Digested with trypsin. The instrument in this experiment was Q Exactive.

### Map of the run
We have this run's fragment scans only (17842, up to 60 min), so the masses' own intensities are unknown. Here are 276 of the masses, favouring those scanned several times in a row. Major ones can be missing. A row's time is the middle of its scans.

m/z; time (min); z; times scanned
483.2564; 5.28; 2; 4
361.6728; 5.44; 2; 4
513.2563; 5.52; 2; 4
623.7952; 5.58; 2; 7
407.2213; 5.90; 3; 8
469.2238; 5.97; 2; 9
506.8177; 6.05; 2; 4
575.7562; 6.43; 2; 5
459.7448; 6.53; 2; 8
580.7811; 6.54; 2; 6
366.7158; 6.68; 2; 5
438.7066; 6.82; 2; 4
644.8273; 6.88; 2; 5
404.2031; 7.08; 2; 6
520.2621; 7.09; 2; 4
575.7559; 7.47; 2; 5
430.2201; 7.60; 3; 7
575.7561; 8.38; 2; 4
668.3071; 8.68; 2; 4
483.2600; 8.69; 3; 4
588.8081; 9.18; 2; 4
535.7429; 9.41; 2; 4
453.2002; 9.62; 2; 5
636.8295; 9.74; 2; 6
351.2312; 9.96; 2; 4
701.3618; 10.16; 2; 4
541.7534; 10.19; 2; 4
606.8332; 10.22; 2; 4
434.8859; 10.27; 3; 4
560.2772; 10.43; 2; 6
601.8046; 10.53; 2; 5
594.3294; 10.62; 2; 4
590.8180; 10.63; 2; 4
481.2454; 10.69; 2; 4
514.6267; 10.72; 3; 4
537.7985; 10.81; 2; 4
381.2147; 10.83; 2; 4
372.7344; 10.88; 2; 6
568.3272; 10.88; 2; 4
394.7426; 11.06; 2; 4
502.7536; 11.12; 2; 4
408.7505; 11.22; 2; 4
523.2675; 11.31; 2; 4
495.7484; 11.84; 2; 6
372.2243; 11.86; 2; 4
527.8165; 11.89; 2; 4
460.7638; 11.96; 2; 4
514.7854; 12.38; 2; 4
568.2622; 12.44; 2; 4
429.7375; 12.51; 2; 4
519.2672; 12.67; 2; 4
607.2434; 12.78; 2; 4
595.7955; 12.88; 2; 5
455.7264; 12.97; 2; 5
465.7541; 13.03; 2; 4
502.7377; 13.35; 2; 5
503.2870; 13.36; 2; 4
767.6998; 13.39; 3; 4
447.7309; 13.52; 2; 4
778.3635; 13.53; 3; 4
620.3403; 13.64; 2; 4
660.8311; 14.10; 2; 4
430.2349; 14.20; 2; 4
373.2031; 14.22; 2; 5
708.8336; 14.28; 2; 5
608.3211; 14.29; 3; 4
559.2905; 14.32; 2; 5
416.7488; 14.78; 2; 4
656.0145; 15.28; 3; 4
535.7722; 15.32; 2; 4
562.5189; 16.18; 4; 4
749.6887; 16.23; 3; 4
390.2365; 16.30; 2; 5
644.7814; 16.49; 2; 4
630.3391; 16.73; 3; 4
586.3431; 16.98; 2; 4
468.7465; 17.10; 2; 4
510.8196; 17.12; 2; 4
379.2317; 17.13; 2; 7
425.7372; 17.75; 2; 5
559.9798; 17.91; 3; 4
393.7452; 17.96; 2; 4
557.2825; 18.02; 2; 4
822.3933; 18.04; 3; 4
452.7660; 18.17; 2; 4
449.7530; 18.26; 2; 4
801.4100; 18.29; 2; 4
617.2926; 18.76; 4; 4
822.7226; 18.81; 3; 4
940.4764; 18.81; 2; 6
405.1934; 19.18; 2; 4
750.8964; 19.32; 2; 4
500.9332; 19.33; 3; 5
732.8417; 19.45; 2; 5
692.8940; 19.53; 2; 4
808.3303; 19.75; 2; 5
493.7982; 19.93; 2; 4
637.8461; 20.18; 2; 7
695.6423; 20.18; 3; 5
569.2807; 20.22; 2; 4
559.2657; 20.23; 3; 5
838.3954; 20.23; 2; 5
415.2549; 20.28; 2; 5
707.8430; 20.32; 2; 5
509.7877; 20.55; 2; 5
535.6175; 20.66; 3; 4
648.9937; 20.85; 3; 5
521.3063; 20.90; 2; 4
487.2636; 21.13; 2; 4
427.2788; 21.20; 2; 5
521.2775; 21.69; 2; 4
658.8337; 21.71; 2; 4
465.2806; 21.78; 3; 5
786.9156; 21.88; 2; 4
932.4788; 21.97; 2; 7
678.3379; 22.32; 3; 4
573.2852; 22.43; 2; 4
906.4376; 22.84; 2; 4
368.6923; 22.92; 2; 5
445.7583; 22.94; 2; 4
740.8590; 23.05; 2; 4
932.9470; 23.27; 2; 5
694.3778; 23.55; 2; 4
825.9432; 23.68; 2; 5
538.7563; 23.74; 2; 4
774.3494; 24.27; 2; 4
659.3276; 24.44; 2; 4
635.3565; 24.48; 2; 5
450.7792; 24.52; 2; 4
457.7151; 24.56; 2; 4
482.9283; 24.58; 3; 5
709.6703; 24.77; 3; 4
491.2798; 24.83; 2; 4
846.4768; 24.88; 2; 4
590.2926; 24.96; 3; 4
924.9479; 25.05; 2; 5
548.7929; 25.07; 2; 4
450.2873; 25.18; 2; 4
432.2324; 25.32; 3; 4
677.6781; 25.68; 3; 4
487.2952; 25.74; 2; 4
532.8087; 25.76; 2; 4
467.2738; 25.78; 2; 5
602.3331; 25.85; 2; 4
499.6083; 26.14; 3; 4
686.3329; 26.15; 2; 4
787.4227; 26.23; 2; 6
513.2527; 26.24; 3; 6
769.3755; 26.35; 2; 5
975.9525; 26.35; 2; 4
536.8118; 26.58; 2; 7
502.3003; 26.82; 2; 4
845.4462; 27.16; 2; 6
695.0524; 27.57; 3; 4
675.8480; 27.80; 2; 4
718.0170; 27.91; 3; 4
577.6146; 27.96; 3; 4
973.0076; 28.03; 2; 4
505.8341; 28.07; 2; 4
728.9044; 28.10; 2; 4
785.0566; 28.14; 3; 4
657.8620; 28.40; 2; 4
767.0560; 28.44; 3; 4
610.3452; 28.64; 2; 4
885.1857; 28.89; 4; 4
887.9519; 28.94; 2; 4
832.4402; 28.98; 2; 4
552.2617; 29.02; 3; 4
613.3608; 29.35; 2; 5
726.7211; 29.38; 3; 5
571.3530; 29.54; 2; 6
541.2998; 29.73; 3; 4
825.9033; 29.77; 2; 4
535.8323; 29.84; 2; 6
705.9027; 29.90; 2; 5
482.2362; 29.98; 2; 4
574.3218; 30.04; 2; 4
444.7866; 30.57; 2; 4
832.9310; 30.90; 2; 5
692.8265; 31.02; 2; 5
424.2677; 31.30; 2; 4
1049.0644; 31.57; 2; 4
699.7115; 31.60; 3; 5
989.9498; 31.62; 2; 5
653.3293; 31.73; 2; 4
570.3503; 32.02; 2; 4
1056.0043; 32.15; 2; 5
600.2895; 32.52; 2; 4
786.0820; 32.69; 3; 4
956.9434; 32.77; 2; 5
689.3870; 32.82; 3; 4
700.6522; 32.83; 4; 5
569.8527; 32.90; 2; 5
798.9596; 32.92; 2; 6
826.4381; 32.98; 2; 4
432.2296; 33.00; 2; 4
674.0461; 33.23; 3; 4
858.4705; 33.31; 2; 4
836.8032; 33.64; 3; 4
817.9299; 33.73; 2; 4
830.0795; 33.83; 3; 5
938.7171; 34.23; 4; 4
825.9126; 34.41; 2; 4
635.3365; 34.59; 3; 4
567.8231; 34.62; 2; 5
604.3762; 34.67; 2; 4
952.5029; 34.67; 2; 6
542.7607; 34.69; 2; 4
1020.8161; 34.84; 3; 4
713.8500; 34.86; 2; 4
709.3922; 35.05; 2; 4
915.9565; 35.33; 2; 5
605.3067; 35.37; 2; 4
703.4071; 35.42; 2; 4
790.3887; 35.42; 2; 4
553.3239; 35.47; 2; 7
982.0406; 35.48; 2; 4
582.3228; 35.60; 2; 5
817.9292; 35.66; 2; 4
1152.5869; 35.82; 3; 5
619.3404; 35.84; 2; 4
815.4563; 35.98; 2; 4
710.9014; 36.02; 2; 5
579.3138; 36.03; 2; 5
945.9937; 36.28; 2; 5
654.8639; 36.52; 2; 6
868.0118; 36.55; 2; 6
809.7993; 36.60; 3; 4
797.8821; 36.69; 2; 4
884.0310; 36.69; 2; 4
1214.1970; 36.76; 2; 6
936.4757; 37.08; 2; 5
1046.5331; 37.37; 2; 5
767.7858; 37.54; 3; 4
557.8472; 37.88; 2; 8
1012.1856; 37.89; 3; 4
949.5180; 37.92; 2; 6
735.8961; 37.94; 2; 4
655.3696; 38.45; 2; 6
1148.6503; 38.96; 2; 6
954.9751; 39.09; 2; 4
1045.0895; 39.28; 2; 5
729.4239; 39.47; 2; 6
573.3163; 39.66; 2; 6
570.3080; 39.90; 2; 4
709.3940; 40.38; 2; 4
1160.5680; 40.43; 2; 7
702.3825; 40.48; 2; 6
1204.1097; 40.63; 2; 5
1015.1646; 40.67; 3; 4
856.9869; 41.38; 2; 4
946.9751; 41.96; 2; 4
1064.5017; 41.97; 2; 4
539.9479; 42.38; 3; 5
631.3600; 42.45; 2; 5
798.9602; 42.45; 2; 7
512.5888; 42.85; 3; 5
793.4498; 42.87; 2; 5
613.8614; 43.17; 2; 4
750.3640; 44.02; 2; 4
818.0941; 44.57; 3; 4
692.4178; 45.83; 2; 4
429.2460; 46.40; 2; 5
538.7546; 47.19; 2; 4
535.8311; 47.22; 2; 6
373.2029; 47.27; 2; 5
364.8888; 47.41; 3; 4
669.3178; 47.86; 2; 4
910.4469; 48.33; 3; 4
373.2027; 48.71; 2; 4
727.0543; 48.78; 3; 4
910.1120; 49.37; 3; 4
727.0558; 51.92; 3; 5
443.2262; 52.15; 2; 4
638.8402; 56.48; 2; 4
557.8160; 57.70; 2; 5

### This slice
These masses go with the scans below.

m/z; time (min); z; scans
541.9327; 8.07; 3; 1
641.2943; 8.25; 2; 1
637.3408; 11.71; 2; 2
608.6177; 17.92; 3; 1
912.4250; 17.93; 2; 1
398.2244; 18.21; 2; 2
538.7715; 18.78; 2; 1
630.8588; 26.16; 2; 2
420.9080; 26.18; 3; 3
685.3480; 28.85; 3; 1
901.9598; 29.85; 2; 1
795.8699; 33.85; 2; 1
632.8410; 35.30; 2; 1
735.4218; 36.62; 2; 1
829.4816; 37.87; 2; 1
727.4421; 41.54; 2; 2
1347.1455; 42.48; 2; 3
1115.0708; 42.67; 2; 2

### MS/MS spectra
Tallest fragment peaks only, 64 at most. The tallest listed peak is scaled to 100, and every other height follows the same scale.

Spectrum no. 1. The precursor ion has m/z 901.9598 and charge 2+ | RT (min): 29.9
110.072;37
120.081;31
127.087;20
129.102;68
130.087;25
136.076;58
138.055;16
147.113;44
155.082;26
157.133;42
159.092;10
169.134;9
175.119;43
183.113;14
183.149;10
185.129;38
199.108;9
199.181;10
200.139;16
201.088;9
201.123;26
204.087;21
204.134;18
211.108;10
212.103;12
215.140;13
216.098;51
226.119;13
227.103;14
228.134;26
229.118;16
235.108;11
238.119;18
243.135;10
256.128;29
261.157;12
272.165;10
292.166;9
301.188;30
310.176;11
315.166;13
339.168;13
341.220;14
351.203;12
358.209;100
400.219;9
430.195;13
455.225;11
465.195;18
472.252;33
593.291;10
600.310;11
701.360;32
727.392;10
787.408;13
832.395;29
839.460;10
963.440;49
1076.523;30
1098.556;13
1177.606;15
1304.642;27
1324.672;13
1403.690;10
Likeliest peptide: AISQVDLLMMTQNPGGK
Chance of being right: 0.99
Fragment matches: 129.10 (y1-H2O+); 130.09 (y1-NH3+); 147.11 (y1+); 157.13 (a2+); 185.13 (b2+); 204.13 (y2+); 212.10 (internal PGG); 261.16 (y3+); 315.17 (internal SQV); 358.21 (y4+); 400.22 (b4+); 430.20 (internal SQVD); 455.23 (y5-NH3+); 472.25 (y5+); 600.31 (y6+); 701.36 (y7+); 727.39 (b7+); 832.40 (y8+); 963.44 (y9+); 1076.52 (y10+); 1304.64 (y12+); 1403.69 (y13+)

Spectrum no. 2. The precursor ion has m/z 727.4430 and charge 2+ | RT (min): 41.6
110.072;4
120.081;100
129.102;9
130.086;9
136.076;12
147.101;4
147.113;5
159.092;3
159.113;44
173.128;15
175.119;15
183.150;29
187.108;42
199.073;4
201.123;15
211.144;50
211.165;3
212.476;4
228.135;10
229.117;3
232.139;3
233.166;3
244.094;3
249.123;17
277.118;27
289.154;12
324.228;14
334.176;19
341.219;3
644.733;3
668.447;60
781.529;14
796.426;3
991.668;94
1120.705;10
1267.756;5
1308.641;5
Likeliest peptide: SVFEPLLPLILGR
Chance of being right: 0.99
Fragment matches: 120.08 (imm(F)); 159.11 (a2+); 175.12 (y1+); 183.15 (internal PL-CO); 187.11 (b2+); 211.14 (internal PL); 232.14 (y2+); 249.12 (internal FE-CO); 277.12 (internal FE); 324.23 (internal PLL); 334.18 (b3+); 668.45 (y6+); 781.53 (y7+); 991.67 (y9+); 1120.71 (y10+)

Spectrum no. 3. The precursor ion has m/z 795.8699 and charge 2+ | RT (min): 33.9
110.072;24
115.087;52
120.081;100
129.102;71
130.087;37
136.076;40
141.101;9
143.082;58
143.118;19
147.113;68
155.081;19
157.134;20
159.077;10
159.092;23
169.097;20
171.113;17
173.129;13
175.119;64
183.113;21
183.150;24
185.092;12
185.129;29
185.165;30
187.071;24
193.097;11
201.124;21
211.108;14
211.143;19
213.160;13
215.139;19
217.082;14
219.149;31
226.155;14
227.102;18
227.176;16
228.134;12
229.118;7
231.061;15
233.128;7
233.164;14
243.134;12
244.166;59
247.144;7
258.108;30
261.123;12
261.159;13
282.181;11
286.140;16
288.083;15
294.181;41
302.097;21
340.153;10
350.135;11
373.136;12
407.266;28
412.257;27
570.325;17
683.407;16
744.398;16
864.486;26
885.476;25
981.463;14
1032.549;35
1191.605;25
Likeliest peptide: AADDGEFSDLYLFK
Chance of being right: 0.99
Fragment matches: 115.09 (a2+); 120.08 (imm(F)); 129.10 (y1-H2O+); 130.09 (y1-NH3+); 136.08 (imm(Y)); 143.08 (b2+); 147.11 (y1+); 258.11 (b3+); 288.08 (internal DDG); 294.18 (y2+); 302.10 (internal ADD); 350.14 (internal FSD); 373.14 (b4+); 407.27 (y3+); 570.33 (y4+); 683.41 (y5+); 885.48 (y7+); 1032.55 (y8+)

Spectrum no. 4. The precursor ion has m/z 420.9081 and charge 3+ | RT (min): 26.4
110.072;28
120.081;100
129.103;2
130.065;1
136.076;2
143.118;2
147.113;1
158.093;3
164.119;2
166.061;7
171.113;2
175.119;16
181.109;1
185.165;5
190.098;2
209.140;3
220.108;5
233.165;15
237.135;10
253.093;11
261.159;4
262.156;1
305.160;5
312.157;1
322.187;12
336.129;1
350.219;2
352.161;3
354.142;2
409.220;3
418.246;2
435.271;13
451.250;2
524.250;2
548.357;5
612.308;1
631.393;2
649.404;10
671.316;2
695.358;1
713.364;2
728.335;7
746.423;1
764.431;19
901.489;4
Likeliest peptide: FLVHDTLLFR
Chance of being right: 0.99
Fragment matches: 110.07 (imm(H)); 120.08 (imm(F)); 158.09 (y1-NH3+); 175.12 (y1+); 209.14 (internal VH-CO); 233.17 (a2+); 237.14 (internal VH); 253.09 (internal HD); 261.16 (b2+); 305.16 (y2-NH3+); 322.19 (y2+); 336.13 (internal HDT-H2O); 350.22 (internal LVH); 352.16 (internal VHD); 354.14 (internal HDT); 418.25 (y3-NH3+); 435.27 (y3+); 451.25 (y7++); 548.36 (y4+); 612.31 (b5+); 631.39 (y5-H2O+); 649.40 (y5+); 695.36 (b6-H2O+); 713.36 (b6+); 746.42 (y6-H2O+); 764.43 (y6+); 901.49 (y7+)

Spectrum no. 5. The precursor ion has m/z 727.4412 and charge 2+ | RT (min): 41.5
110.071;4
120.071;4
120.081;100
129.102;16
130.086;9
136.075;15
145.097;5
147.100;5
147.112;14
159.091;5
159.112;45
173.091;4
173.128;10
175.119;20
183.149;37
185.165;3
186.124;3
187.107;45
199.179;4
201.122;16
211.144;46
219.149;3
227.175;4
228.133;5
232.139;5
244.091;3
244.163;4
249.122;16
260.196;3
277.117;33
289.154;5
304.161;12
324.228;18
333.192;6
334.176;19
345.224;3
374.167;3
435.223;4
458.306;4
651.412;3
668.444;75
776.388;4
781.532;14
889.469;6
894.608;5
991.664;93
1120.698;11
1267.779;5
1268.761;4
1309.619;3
The same precursor as scan 2 and at about the same time. Recurring here: scan 2's b2+, b3+, y1+, y2+, y6+, y7+, y9+ and y10+.
Likeliest peptide: SVFEPLLPLILGR
Chance of being right: 0.99
Fragment matches: 120.08 (imm(F)); 159.11 (a2+); 175.12 (y1+); 183.15 (internal PL-CO); 187.11 (b2+); 199.18 (internal LL-CO); 211.14 (internal PL); 227.18 (internal LL); 232.14 (y2+); 249.12 (internal FE-CO); 277.12 (internal FE); 324.23 (internal PLL); 334.18 (b3+); 345.22 (y3+); 458.31 (y4+); 651.41 (y6-NH3+); 668.44 (y6+); 781.53 (y7+); 894.61 (y8+); 991.66 (y9+); 1120.70 (y10+); 1267.78 (y11+)

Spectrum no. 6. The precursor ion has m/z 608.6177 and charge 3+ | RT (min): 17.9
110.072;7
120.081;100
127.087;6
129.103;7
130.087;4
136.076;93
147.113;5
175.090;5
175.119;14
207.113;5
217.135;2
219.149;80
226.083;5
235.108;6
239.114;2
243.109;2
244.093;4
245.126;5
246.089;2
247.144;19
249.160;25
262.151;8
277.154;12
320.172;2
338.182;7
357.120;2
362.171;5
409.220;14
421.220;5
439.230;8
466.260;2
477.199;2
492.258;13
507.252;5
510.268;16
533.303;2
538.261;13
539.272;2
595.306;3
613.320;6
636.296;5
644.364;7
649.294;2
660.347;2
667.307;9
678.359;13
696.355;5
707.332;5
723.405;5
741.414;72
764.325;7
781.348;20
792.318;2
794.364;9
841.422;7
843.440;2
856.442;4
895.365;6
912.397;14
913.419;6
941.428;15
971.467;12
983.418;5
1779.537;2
Likeliest peptide: no confident match

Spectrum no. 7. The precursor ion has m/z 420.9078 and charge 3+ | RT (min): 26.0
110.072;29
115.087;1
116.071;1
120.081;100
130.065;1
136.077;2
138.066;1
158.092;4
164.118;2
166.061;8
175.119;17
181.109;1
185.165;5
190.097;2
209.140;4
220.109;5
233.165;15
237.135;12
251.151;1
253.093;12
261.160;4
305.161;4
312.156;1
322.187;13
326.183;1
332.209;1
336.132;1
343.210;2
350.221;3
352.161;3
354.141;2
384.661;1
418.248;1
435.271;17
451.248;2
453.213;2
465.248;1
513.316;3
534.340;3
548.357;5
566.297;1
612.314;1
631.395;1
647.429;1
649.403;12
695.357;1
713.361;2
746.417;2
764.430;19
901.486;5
The same precursor as scan 4 and at about the same time. Shared peaks include that scan's y1+, y2+, y3+, y4+, y5+, y6+, y7+ and y7++.
Likeliest peptide: FLVHDTLLFR
Chance of being right: 0.99
Fragment matches: 110.07 (imm(H)); 120.08 (imm(F)); 158.09 (y1-NH3+); 175.12 (y1+); 209.14 (internal VH-CO); 233.17 (a2+); 237.14 (internal VH); 253.09 (internal HD); 261.16 (b2+); 305.16 (y2-NH3+); 322.19 (y2+); 336.13 (internal HDT-H2O); 350.22 (internal LVH); 352.16 (internal VHD); 354.14 (internal HDT); 418.25 (y3-NH3+); 435.27 (y3+); 451.25 (y7++); 453.21 (internal VHDT); 465.25 (internal LVHD); 548.36 (y4+); 612.31 (b5+); 631.40 (y5-H2O+); 649.40 (y5+); 695.36 (b6-H2O+); 713.36 (b6+); 746.42 (y6-H2O+); 764.43 (y6+); 901.49 (y7+)

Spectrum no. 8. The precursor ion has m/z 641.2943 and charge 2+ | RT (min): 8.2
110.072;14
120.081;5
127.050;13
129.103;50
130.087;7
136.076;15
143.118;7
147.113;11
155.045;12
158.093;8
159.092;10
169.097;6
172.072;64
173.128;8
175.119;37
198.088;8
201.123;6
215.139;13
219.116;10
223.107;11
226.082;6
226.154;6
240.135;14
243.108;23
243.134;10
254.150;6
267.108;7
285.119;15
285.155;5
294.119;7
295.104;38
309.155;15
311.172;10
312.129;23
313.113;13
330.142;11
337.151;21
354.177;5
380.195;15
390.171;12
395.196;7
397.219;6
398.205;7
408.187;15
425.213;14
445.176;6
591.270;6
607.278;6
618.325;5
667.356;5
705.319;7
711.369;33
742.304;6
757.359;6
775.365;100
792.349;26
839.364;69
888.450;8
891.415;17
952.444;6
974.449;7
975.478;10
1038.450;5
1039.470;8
Likeliest peptide: GNATVPAM[Oxidation]EM[Oxidation]TK
Chance of being right: 0.99
Fragment matches: 129.10 (y1-H2O+); 130.09 (y1-NH3+); 147.11 (y1+); 155.05 (b2-NH3+); 172.07 (b2+); 226.08 (b3-NH3+); 243.11 (b3+); 395.20 (y3+); 425.21 (b5-H2O+); 445.18 (internal PAM[Oxidation]E); 607.28 (y5-CH4SO+); 742.30 (y6+); 775.37 (y7-CH4SO+); 839.36 (y7+); 975.48 (y9-CH4SO+); 1039.47 (y9+)

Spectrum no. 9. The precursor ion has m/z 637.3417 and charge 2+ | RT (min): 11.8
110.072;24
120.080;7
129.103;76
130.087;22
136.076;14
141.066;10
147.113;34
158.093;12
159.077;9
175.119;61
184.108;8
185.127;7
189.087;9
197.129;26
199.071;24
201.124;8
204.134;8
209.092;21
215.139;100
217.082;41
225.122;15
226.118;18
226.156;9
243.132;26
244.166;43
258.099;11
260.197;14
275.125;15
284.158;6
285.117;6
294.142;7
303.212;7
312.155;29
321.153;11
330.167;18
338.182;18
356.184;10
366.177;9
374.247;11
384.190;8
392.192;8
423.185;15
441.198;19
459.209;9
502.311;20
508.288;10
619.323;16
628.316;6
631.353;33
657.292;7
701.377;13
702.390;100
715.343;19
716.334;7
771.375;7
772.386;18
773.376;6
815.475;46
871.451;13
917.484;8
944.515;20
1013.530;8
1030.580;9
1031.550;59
Likeliest peptide: ELSEIAEQAKR
Chance of being right: 0.99
Fragment matches: 158.09 (y1-NH3+); 175.12 (y1+); 185.13 (internal IA); 189.09 (internal SE-CO); 199.07 (internal SE-H2O); 201.12 (internal LS); 215.14 (a2+); 217.08 (internal SE); 225.12 (b2-H2O+); 243.13 (b2+); 303.21 (y2+); 312.16 (b3-H2O+); 330.17 (b3+); 374.25 (y3+); 441.20 (b4-H2O+); 459.21 (b4+); 502.31 (y4+); 631.35 (y5+); 702.39 (y6+); 815.48 (y7+); 944.52 (y8+); 1013.53 (y9-H2O+); 1031.55 (y9+)

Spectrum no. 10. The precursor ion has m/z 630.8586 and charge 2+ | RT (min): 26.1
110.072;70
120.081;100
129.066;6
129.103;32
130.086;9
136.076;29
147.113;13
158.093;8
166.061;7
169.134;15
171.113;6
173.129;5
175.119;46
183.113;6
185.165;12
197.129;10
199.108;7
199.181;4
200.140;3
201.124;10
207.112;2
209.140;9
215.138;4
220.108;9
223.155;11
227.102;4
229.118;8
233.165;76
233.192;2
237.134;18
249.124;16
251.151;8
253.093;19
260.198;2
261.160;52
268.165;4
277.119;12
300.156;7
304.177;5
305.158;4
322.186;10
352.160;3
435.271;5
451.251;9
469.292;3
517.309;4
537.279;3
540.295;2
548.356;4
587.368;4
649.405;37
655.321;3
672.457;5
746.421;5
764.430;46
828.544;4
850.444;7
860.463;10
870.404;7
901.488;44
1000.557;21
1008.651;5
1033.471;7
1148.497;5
Same neutral mass as scan 4, in a different charge state and at about the same time. Recurring here: that scan's y1+, y2+, y3+, y4+, y5+, y6+, y7+ and y7++.
Likeliest peptide: FLVHDTLLFR
Chance of being right: 0.99
Fragment matches: 110.07 (imm(H)); 120.08 (imm(F)); 158.09 (y1-NH3+); 175.12 (y1+); 197.13 (internal TL-H2O); 209.14 (internal VH-CO); 215.14 (internal TL); 233.17 (a2+); 237.13 (internal VH); 253.09 (internal HD); 261.16 (b2+); 304.18 (y2-H2O+); 305.16 (y2-NH3+); 322.19 (y2+); 352.16 (internal VHD); 435.27 (y3+); 451.25 (y7++); 548.36 (y4+); 649.41 (y5+); 746.42 (y6-H2O+); 764.43 (y6+); 901.49 (y7+); 1000.56 (y8+)

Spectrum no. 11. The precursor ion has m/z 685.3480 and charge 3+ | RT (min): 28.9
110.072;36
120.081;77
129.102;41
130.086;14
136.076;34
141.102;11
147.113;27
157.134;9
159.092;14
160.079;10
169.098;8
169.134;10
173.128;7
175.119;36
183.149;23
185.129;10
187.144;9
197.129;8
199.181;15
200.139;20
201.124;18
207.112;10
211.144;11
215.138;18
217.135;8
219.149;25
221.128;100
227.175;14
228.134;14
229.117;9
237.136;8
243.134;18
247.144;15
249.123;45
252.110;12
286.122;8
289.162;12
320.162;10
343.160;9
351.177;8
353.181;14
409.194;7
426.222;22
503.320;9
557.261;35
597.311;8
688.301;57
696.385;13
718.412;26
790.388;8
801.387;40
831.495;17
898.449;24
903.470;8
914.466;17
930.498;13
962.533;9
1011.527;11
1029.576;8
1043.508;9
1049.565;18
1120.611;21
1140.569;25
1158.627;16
Likeliest peptide: FVVHNVSDLELLMMHNR
Chance of being right: 0.99
Fragment matches: 110.07 (imm(H)); 120.08 (imm(F)); 175.12 (y1+); 219.15 (a2+); 247.14 (b2+); 289.16 (y2+); 351.18 (internal VHN); 409.19 (y3-NH3+); 426.22 (y3+); 557.26 (y4+); 597.31 (b5+); 688.30 (y5+); 696.39 (b6+); 801.39 (y6+); 898.45 (b8+); 914.47 (y7+); 1011.53 (b9+); 1043.51 (y8+); 1140.57 (b10+)

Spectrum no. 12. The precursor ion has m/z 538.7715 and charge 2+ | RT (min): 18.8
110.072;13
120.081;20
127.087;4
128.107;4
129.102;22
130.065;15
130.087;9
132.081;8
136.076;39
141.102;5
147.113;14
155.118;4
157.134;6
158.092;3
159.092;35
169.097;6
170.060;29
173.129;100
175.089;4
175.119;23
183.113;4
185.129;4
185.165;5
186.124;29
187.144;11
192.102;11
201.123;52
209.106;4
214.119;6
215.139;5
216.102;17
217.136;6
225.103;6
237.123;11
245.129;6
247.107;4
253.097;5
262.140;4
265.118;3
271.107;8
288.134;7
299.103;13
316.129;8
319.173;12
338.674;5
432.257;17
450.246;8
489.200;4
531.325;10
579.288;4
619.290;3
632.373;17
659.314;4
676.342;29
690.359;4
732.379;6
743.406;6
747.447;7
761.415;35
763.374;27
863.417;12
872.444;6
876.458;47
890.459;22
Likeliest peptide: WEETVLGSR
Chance of being right: 0.99
Fragment matches: 158.09 (y1-NH3+); 159.09 (imm(W)); 175.12 (y1+); 288.13 (a2+); 316.13 (b2+); 319.17 (y3+); 432.26 (y4+); 531.33 (y5+); 632.37 (y6+); 743.41 (y7-H2O+); 761.42 (y7+); 872.44 (y8-H2O+); 890.46 (y8+)

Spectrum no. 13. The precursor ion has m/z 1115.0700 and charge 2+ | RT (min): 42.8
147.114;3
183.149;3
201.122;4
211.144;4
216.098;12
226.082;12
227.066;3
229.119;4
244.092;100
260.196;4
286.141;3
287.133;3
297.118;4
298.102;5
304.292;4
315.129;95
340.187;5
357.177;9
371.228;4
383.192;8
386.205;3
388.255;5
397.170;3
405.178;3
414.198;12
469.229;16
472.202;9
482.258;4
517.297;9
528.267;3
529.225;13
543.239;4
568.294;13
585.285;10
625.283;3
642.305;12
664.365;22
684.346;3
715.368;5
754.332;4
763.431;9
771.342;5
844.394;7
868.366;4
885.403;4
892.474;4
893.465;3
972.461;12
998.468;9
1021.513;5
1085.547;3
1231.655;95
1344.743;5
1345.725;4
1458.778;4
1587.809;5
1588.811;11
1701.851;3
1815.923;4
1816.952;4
Likeliest peptide: NEAVDLENIPIEEVFEQLK
Chance of being right: 0.99
Fragment matches: 147.11 (y1+); 183.15 (internal IP-CO); 201.12 (internal DL-CO); 211.14 (internal IP); 216.10 (a2+); 226.08 (b2-H2O+); 227.07 (b2-NH3+); 229.12 (internal DL); 244.09 (b2+); 260.20 (y2+); 286.14 (internal AVD); 287.13 (a3+); 297.12 (b3-H2O+); 298.10 (b3-NH3+); 315.13 (b3+); 340.19 (internal PIE); 357.18 (internal LEN); 371.23 (y3-NH3+); 386.21 (a4+); 388.26 (y3+); 397.17 (b4-NH3+); 405.18 (internal FEQ); 414.20 (b4+); 469.23 (internal PIEE); 472.20 (internal DLEN); 517.30 (y4+); 529.23 (b5+); 568.29 (internal PIEEV); 625.28 (b6-NH3+); 642.31 (b6+); 664.37 (y5+); 715.37 (internal PIEEVF); 754.33 (b7-NH3+); 763.43 (y6+); 771.34 (b7+); 868.37 (b8-NH3+); 885.40 (b8+); 892.47 (y7+); 998.47 (b9+); 1021.51 (y8+); 1231.66 (y10+); 1344.74 (y11+); 1458.78 (y12+); 1587.81 (y13+); 1815.92 (y15+)

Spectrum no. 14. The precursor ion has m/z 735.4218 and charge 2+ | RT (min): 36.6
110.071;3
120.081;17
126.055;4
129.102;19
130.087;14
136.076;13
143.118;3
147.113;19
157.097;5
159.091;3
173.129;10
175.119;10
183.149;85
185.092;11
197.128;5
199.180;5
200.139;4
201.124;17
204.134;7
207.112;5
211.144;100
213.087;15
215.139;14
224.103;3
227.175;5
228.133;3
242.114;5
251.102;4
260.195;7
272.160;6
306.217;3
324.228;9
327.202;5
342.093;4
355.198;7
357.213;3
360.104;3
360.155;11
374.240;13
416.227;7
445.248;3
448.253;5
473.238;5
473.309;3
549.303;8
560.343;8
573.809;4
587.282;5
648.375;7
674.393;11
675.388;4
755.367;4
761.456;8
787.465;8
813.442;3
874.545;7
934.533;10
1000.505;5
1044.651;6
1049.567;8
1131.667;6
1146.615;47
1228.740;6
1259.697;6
Likeliest peptide: LPLPDFLNSVNLK
Chance of being right: 0.99
Fragment matches: 120.08 (imm(F)); 129.10 (y1-H2O+); 130.09 (y1-NH3+); 147.11 (y1+); 183.15 (a2+); 185.09 (internal PD-CO); 200.14 (internal LN-CO); 211.14 (b2+); 213.09 (internal PD); 228.13 (internal LN); 260.20 (y2+); 306.22 (b3-H2O+); 324.23 (b3+); 327.20 (internal VNL); 357.21 (y3-NH3+); 360.16 (internal PDF); 374.24 (y3+); 473.24 (internal LPDF); 473.31 (y4+); 560.34 (y5+); 573.81 (y10++); 587.28 (internal PDFLN); 674.39 (y6+); 787.47 (y7+); 934.53 (y8+); 1049.57 (y9+); 1146.62 (y10+); 1259.70 (y11+)

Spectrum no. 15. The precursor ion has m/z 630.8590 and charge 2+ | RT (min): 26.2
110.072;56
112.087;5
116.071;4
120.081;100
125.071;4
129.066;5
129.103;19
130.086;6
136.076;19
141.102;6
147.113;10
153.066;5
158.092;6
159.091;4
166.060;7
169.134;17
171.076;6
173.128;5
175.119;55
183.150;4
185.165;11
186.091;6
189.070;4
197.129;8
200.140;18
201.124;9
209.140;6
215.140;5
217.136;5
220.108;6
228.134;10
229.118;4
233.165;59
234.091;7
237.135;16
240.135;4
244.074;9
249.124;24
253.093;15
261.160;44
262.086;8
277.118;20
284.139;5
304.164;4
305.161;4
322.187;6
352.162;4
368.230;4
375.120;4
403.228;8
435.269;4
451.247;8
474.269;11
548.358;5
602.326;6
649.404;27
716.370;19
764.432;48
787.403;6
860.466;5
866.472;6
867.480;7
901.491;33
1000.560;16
Same precursor as scan 10 and at about the same time. The peaks in common include scan 10's y2+, y3+, y4+, y5+, y6+, y7+, y7++ and y8+.
Likeliest peptide: FLVHDTLLFR
Chance of being right: 0.99
Fragment matches: 110.07 (imm(H)); 112.09 (imm(R-NH3)); 120.08 (imm(F)); 158.09 (y1-NH3+); 175.12 (y1+); 197.13 (internal TL-H2O); 209.14 (internal VH-CO); 215.14 (internal TL); 233.17 (a2+); 237.14 (internal VH); 253.09 (internal HD); 261.16 (b2+); 305.16 (y2-NH3+); 322.19 (y2+); 352.16 (internal VHD); 435.27 (y3+); 451.25 (y7++); 548.36 (y4+); 649.40 (y5+); 764.43 (y6+); 901.49 (y7+); 1000.56 (y8+)

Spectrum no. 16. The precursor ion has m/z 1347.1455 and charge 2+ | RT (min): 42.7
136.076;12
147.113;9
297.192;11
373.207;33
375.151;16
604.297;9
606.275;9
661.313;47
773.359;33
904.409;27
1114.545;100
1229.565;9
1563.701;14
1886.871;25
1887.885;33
Likeliest peptide: LTGTDVGYPGGLWFDPLGWGSGSPQ[Deamidated]K
Chance of being right: 0.85
Fragment matches: 136.08 (imm(Y)); 147.11 (y1+); 373.21 (b4+); 375.15 (internal TGTD); 604.30 (y6+); 661.31 (y7+); 773.36 (y14-NH3++); 904.41 (y9+); 1114.55 (y11+); 1229.57 (y12+); 1886.87 (y18+); 1887.89 (y18+ 13C)

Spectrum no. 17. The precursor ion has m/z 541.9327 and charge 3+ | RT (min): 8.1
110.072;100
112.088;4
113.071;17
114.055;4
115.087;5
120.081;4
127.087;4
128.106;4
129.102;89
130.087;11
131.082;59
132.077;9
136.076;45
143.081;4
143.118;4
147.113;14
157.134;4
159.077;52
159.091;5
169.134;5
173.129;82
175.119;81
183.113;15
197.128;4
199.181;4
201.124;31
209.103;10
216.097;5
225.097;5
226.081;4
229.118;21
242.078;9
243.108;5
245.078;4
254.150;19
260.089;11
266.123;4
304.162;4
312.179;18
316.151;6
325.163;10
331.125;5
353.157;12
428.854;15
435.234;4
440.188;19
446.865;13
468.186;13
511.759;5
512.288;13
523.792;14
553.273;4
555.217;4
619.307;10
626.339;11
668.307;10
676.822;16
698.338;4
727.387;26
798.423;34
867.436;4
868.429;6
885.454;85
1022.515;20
Likeliest peptide: ASIDSGAHSATNSLHR
Chance of being right: 0.99
Fragment matches: 110.07 (imm(H)); 112.09 (imm(R-NH3)); 131.08 (a2+); 159.08 (b2+); 173.13 (internal SI-CO); 175.12 (y1+); 183.11 (internal SI-H2O); 201.12 (internal SI); 209.10 (internal AH); 216.10 (internal TN); 225.10 (internal HS); 229.12 (internal ID); 242.08 (internal DSG-H2O); 254.15 (b3-H2O+); 260.09 (internal DSG); 266.12 (internal GAH); 312.18 (y2+); 316.15 (internal SID); 331.13 (internal DSGA); 353.16 (internal SGAH); 511.76 (y9++); 619.31 (y12++); 626.34 (y5+); 668.31 (y13-NH3++); 676.82 (y13++); 727.39 (y6+); 798.42 (y7+); 868.43 (y8-NH3+); 885.45 (y8+); 1022.52 (y9+)

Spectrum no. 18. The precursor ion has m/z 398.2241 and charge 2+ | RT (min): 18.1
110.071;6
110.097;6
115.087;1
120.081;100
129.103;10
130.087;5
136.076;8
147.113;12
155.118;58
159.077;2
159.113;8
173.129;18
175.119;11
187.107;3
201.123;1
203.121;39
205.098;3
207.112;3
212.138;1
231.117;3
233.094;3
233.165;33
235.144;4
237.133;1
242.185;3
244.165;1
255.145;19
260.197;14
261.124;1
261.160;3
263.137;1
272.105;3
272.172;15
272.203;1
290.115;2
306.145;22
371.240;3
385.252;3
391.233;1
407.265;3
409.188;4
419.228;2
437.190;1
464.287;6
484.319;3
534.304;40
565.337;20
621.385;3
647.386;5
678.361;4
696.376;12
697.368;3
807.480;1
Likeliest peptide: VMTGFLK
Chance of being right: 0.95
Fragment matches: 120.08 (imm(F)); 129.10 (y1-H2O+); 130.09 (y1-NH3+); 147.11 (y1+); 159.08 (internal TG); 203.12 (a2+); 205.10 (internal GF); 231.12 (b2+); 233.09 (internal MT); 233.17 (internal FL-CO); 242.19 (y2-H2O+); 260.20 (y2+); 261.16 (internal FL); 272.11 (internal MTG-H2O); 290.12 (internal MTG); 306.15 (internal TGF); 407.27 (y3+); 419.23 (internal TGFL); 437.19 (internal MTGF); 464.29 (y4+); 565.34 (y5+); 678.36 (y6-H2O+); 696.38 (y6+)

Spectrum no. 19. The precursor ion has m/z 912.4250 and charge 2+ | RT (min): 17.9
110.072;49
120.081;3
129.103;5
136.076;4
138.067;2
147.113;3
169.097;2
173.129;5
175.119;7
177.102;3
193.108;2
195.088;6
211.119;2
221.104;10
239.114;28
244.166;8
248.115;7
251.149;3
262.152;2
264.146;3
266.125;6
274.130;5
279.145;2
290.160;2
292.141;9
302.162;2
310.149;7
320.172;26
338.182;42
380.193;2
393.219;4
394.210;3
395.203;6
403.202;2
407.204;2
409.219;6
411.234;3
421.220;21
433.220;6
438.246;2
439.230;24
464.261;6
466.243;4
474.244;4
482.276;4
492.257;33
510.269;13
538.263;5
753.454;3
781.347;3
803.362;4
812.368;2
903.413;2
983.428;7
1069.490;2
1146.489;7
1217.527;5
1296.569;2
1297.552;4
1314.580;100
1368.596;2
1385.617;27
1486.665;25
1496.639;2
Likeliest peptide: no reliable match

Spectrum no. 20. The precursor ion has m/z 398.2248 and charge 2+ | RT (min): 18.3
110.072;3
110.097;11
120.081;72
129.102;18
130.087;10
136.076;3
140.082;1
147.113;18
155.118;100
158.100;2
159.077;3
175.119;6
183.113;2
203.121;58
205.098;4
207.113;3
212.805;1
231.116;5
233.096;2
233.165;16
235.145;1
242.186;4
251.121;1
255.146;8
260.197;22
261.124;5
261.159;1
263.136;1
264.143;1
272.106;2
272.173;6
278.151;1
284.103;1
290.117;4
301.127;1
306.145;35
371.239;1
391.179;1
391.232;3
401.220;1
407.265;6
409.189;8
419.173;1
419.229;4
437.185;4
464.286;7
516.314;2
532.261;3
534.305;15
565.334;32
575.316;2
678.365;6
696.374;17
Same precursor as scan 18 and at about the same time. Shared peaks include that scan's b2+, y1+, y2+, y3+, y4+, y5+ and y6+.
Likeliest peptide: VMTGFLK
Chance of being right: 0.98
Fragment matches: 120.08 (imm(F)); 129.10 (y1-H2O+); 130.09 (y1-NH3+); 147.11 (y1+); 159.08 (internal TG); 203.12 (a2+); 205.10 (internal GF); 231.12 (b2+); 233.10 (internal MT); 233.17 (internal FL-CO); 242.19 (y2-H2O+); 260.20 (y2+); 261.16 (internal FL); 272.11 (internal MTG-H2O); 290.12 (internal MTG); 306.15 (internal TGF); 407.27 (y3+); 419.23 (internal TGFL); 437.19 (internal MTGF); 464.29 (y4+); 565.33 (y5+); 678.37 (y6-H2O+); 696.37 (y6+)

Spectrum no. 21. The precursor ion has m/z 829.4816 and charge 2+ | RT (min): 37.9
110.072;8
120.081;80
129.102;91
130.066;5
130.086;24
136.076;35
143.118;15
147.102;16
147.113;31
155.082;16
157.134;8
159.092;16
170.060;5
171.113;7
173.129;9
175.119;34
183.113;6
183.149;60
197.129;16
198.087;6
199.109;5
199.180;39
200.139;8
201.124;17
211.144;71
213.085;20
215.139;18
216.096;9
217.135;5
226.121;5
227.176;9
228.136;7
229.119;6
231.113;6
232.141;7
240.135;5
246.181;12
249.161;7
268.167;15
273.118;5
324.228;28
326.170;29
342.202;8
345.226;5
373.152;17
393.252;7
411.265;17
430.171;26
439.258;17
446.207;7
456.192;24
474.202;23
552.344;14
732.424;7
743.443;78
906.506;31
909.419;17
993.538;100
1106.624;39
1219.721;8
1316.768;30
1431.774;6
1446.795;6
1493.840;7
Likeliest peptide: ILDPLLSYPSTILGR
Chance of being right: 0.99
Fragment matches: 136.08 (imm(Y)); 175.12 (y1+); 199.18 (a2+); 227.18 (b2+); 232.14 (y2+); 324.23 (internal PLL); 326.17 (internal LDP); 342.20 (b3+); 345.23 (y3+); 439.26 (b4+); 552.34 (b5+); 743.44 (y7+); 906.51 (y8+); 993.54 (y9+); 1106.62 (y10+); 1219.72 (y11+); 1316.77 (y12+); 1431.77 (y13+)

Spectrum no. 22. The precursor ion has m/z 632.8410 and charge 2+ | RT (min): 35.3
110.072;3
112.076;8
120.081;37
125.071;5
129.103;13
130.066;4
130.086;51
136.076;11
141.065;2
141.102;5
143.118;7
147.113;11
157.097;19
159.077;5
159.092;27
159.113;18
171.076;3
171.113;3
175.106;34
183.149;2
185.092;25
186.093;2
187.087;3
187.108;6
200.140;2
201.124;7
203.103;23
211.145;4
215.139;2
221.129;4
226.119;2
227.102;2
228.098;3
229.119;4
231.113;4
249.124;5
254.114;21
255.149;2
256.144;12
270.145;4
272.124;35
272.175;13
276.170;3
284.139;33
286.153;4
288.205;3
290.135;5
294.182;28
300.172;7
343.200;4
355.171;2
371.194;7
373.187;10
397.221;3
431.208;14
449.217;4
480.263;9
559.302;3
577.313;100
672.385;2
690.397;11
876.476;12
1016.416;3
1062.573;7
Likeliest peptide: TTSVWIPWFK
Chance of being right: 0.99
Fragment matches: 120.08 (imm(F)); 129.10 (y1-H2O+); 130.09 (y1-NH3+); 147.11 (y1+); 159.09 (imm(W)); 159.11 (internal SV-CO); 175.11 (a2+); 183.15 (internal IP-CO); 185.09 (b2-H2O+); 187.11 (internal SV); 203.10 (b2+); 211.15 (internal IP); 256.14 (internal PW-CO); 272.12 (b3-H2O+); 272.18 (internal WI-CO); 276.17 (y2-H2O+); 284.14 (internal PW); 286.15 (internal VW); 290.14 (b3+); 294.18 (y2+); 300.17 (internal WI); 371.19 (b4-H2O+); 373.19 (internal SVW); 397.22 (internal WIP); 431.21 (internal PWF); 480.26 (y3+); 559.30 (y4-H2O+); 577.31 (y4+); 690.40 (y5+); 876.48 (y6+); 1062.57 (y8+)

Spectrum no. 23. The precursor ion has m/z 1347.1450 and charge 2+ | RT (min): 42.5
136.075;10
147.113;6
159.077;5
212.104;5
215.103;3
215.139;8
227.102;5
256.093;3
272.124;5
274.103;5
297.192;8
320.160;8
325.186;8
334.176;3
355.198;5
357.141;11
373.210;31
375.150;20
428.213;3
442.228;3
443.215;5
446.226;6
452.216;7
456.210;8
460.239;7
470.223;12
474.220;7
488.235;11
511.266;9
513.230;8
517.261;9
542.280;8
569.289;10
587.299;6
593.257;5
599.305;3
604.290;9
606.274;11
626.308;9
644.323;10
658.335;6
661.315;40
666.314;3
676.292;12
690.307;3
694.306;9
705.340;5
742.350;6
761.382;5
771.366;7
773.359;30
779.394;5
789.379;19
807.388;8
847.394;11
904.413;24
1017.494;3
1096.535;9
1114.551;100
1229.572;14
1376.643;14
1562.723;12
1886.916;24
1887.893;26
The same precursor as scan 16 and at about the same time. Recurring here: that scan's b4+, y1+, y6+, y7+, y9+, y11+ and y12+.
Likeliest peptide: LTGTDVGYPGGLWFDPLGWGSGSPQ[Deamidated]K
Chance of being right: 0.95
Fragment matches: 136.08 (imm(Y)); 147.11 (y1+); 159.08 (internal TG); 212.10 (internal PGG); 215.10 (internal DV); 215.14 (b2+); 227.10 (internal PQ[Deamidated]); 256.09 (internal GTD-H2O); 272.12 (internal DVG); 274.10 (internal GTD); 320.16 (internal VGY); 325.19 (internal PGGL); 355.20 (b4-H2O+); 373.21 (b4+); 375.15 (internal TGTD); 442.23 (y4-H2O+); 443.22 (y4-NH3+); 460.24 (y4+); 470.22 (b5-H2O+); 488.24 (b5+); 511.27 (internal PGGLW); 517.26 (y5+); 569.29 (b6-H2O+); 587.30 (b6+); 604.29 (y6+); 626.31 (b7-H2O+); 644.32 (b7+); 658.34 (internal PGGLWF); 661.32 (y7+); 773.36 (y14-NH3++); 779.39 (a8+); 789.38 (b8-H2O+); 807.39 (b8+); 847.39 (y8+); 904.41 (y9+); 1017.49 (y10+); 1096.54 (y11-H2O+); 1114.55 (y11+); 1229.57 (y12+); 1376.64 (y13+); 1562.72 (y14+); 1886.92 (y18+)

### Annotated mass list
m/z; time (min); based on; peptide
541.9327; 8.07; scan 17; ASIDSGAHSATNSLHR
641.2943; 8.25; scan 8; GNATVPAM[Oxidation]EM[Oxidation]TK
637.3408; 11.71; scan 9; ELSEIAEQAKR
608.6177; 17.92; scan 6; no label
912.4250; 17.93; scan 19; no label
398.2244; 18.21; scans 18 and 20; VMTGFLK
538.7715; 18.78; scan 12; WEETVLGSR
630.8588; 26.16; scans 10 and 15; FLVHDTLLFR
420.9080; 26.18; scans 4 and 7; FLVHDTLLFR
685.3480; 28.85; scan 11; FVVHNVSDLELLMMHNR
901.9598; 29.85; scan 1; AISQVDLLMMTQNPGGK
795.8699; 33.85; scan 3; AADDGEFSDLYLFK
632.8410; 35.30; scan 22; TTSVWIPWFK
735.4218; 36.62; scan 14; LPLPDFLNSVNLK
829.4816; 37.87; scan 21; ILDPLLSYPSTILGR
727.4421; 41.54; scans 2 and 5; SVFEPLLPLILGR
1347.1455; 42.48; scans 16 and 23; LTGTDVGYPGGLWFDPLGWGSGSPQ[Deamidated]K
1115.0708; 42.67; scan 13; NEAVDLENIPIEEVFEQLK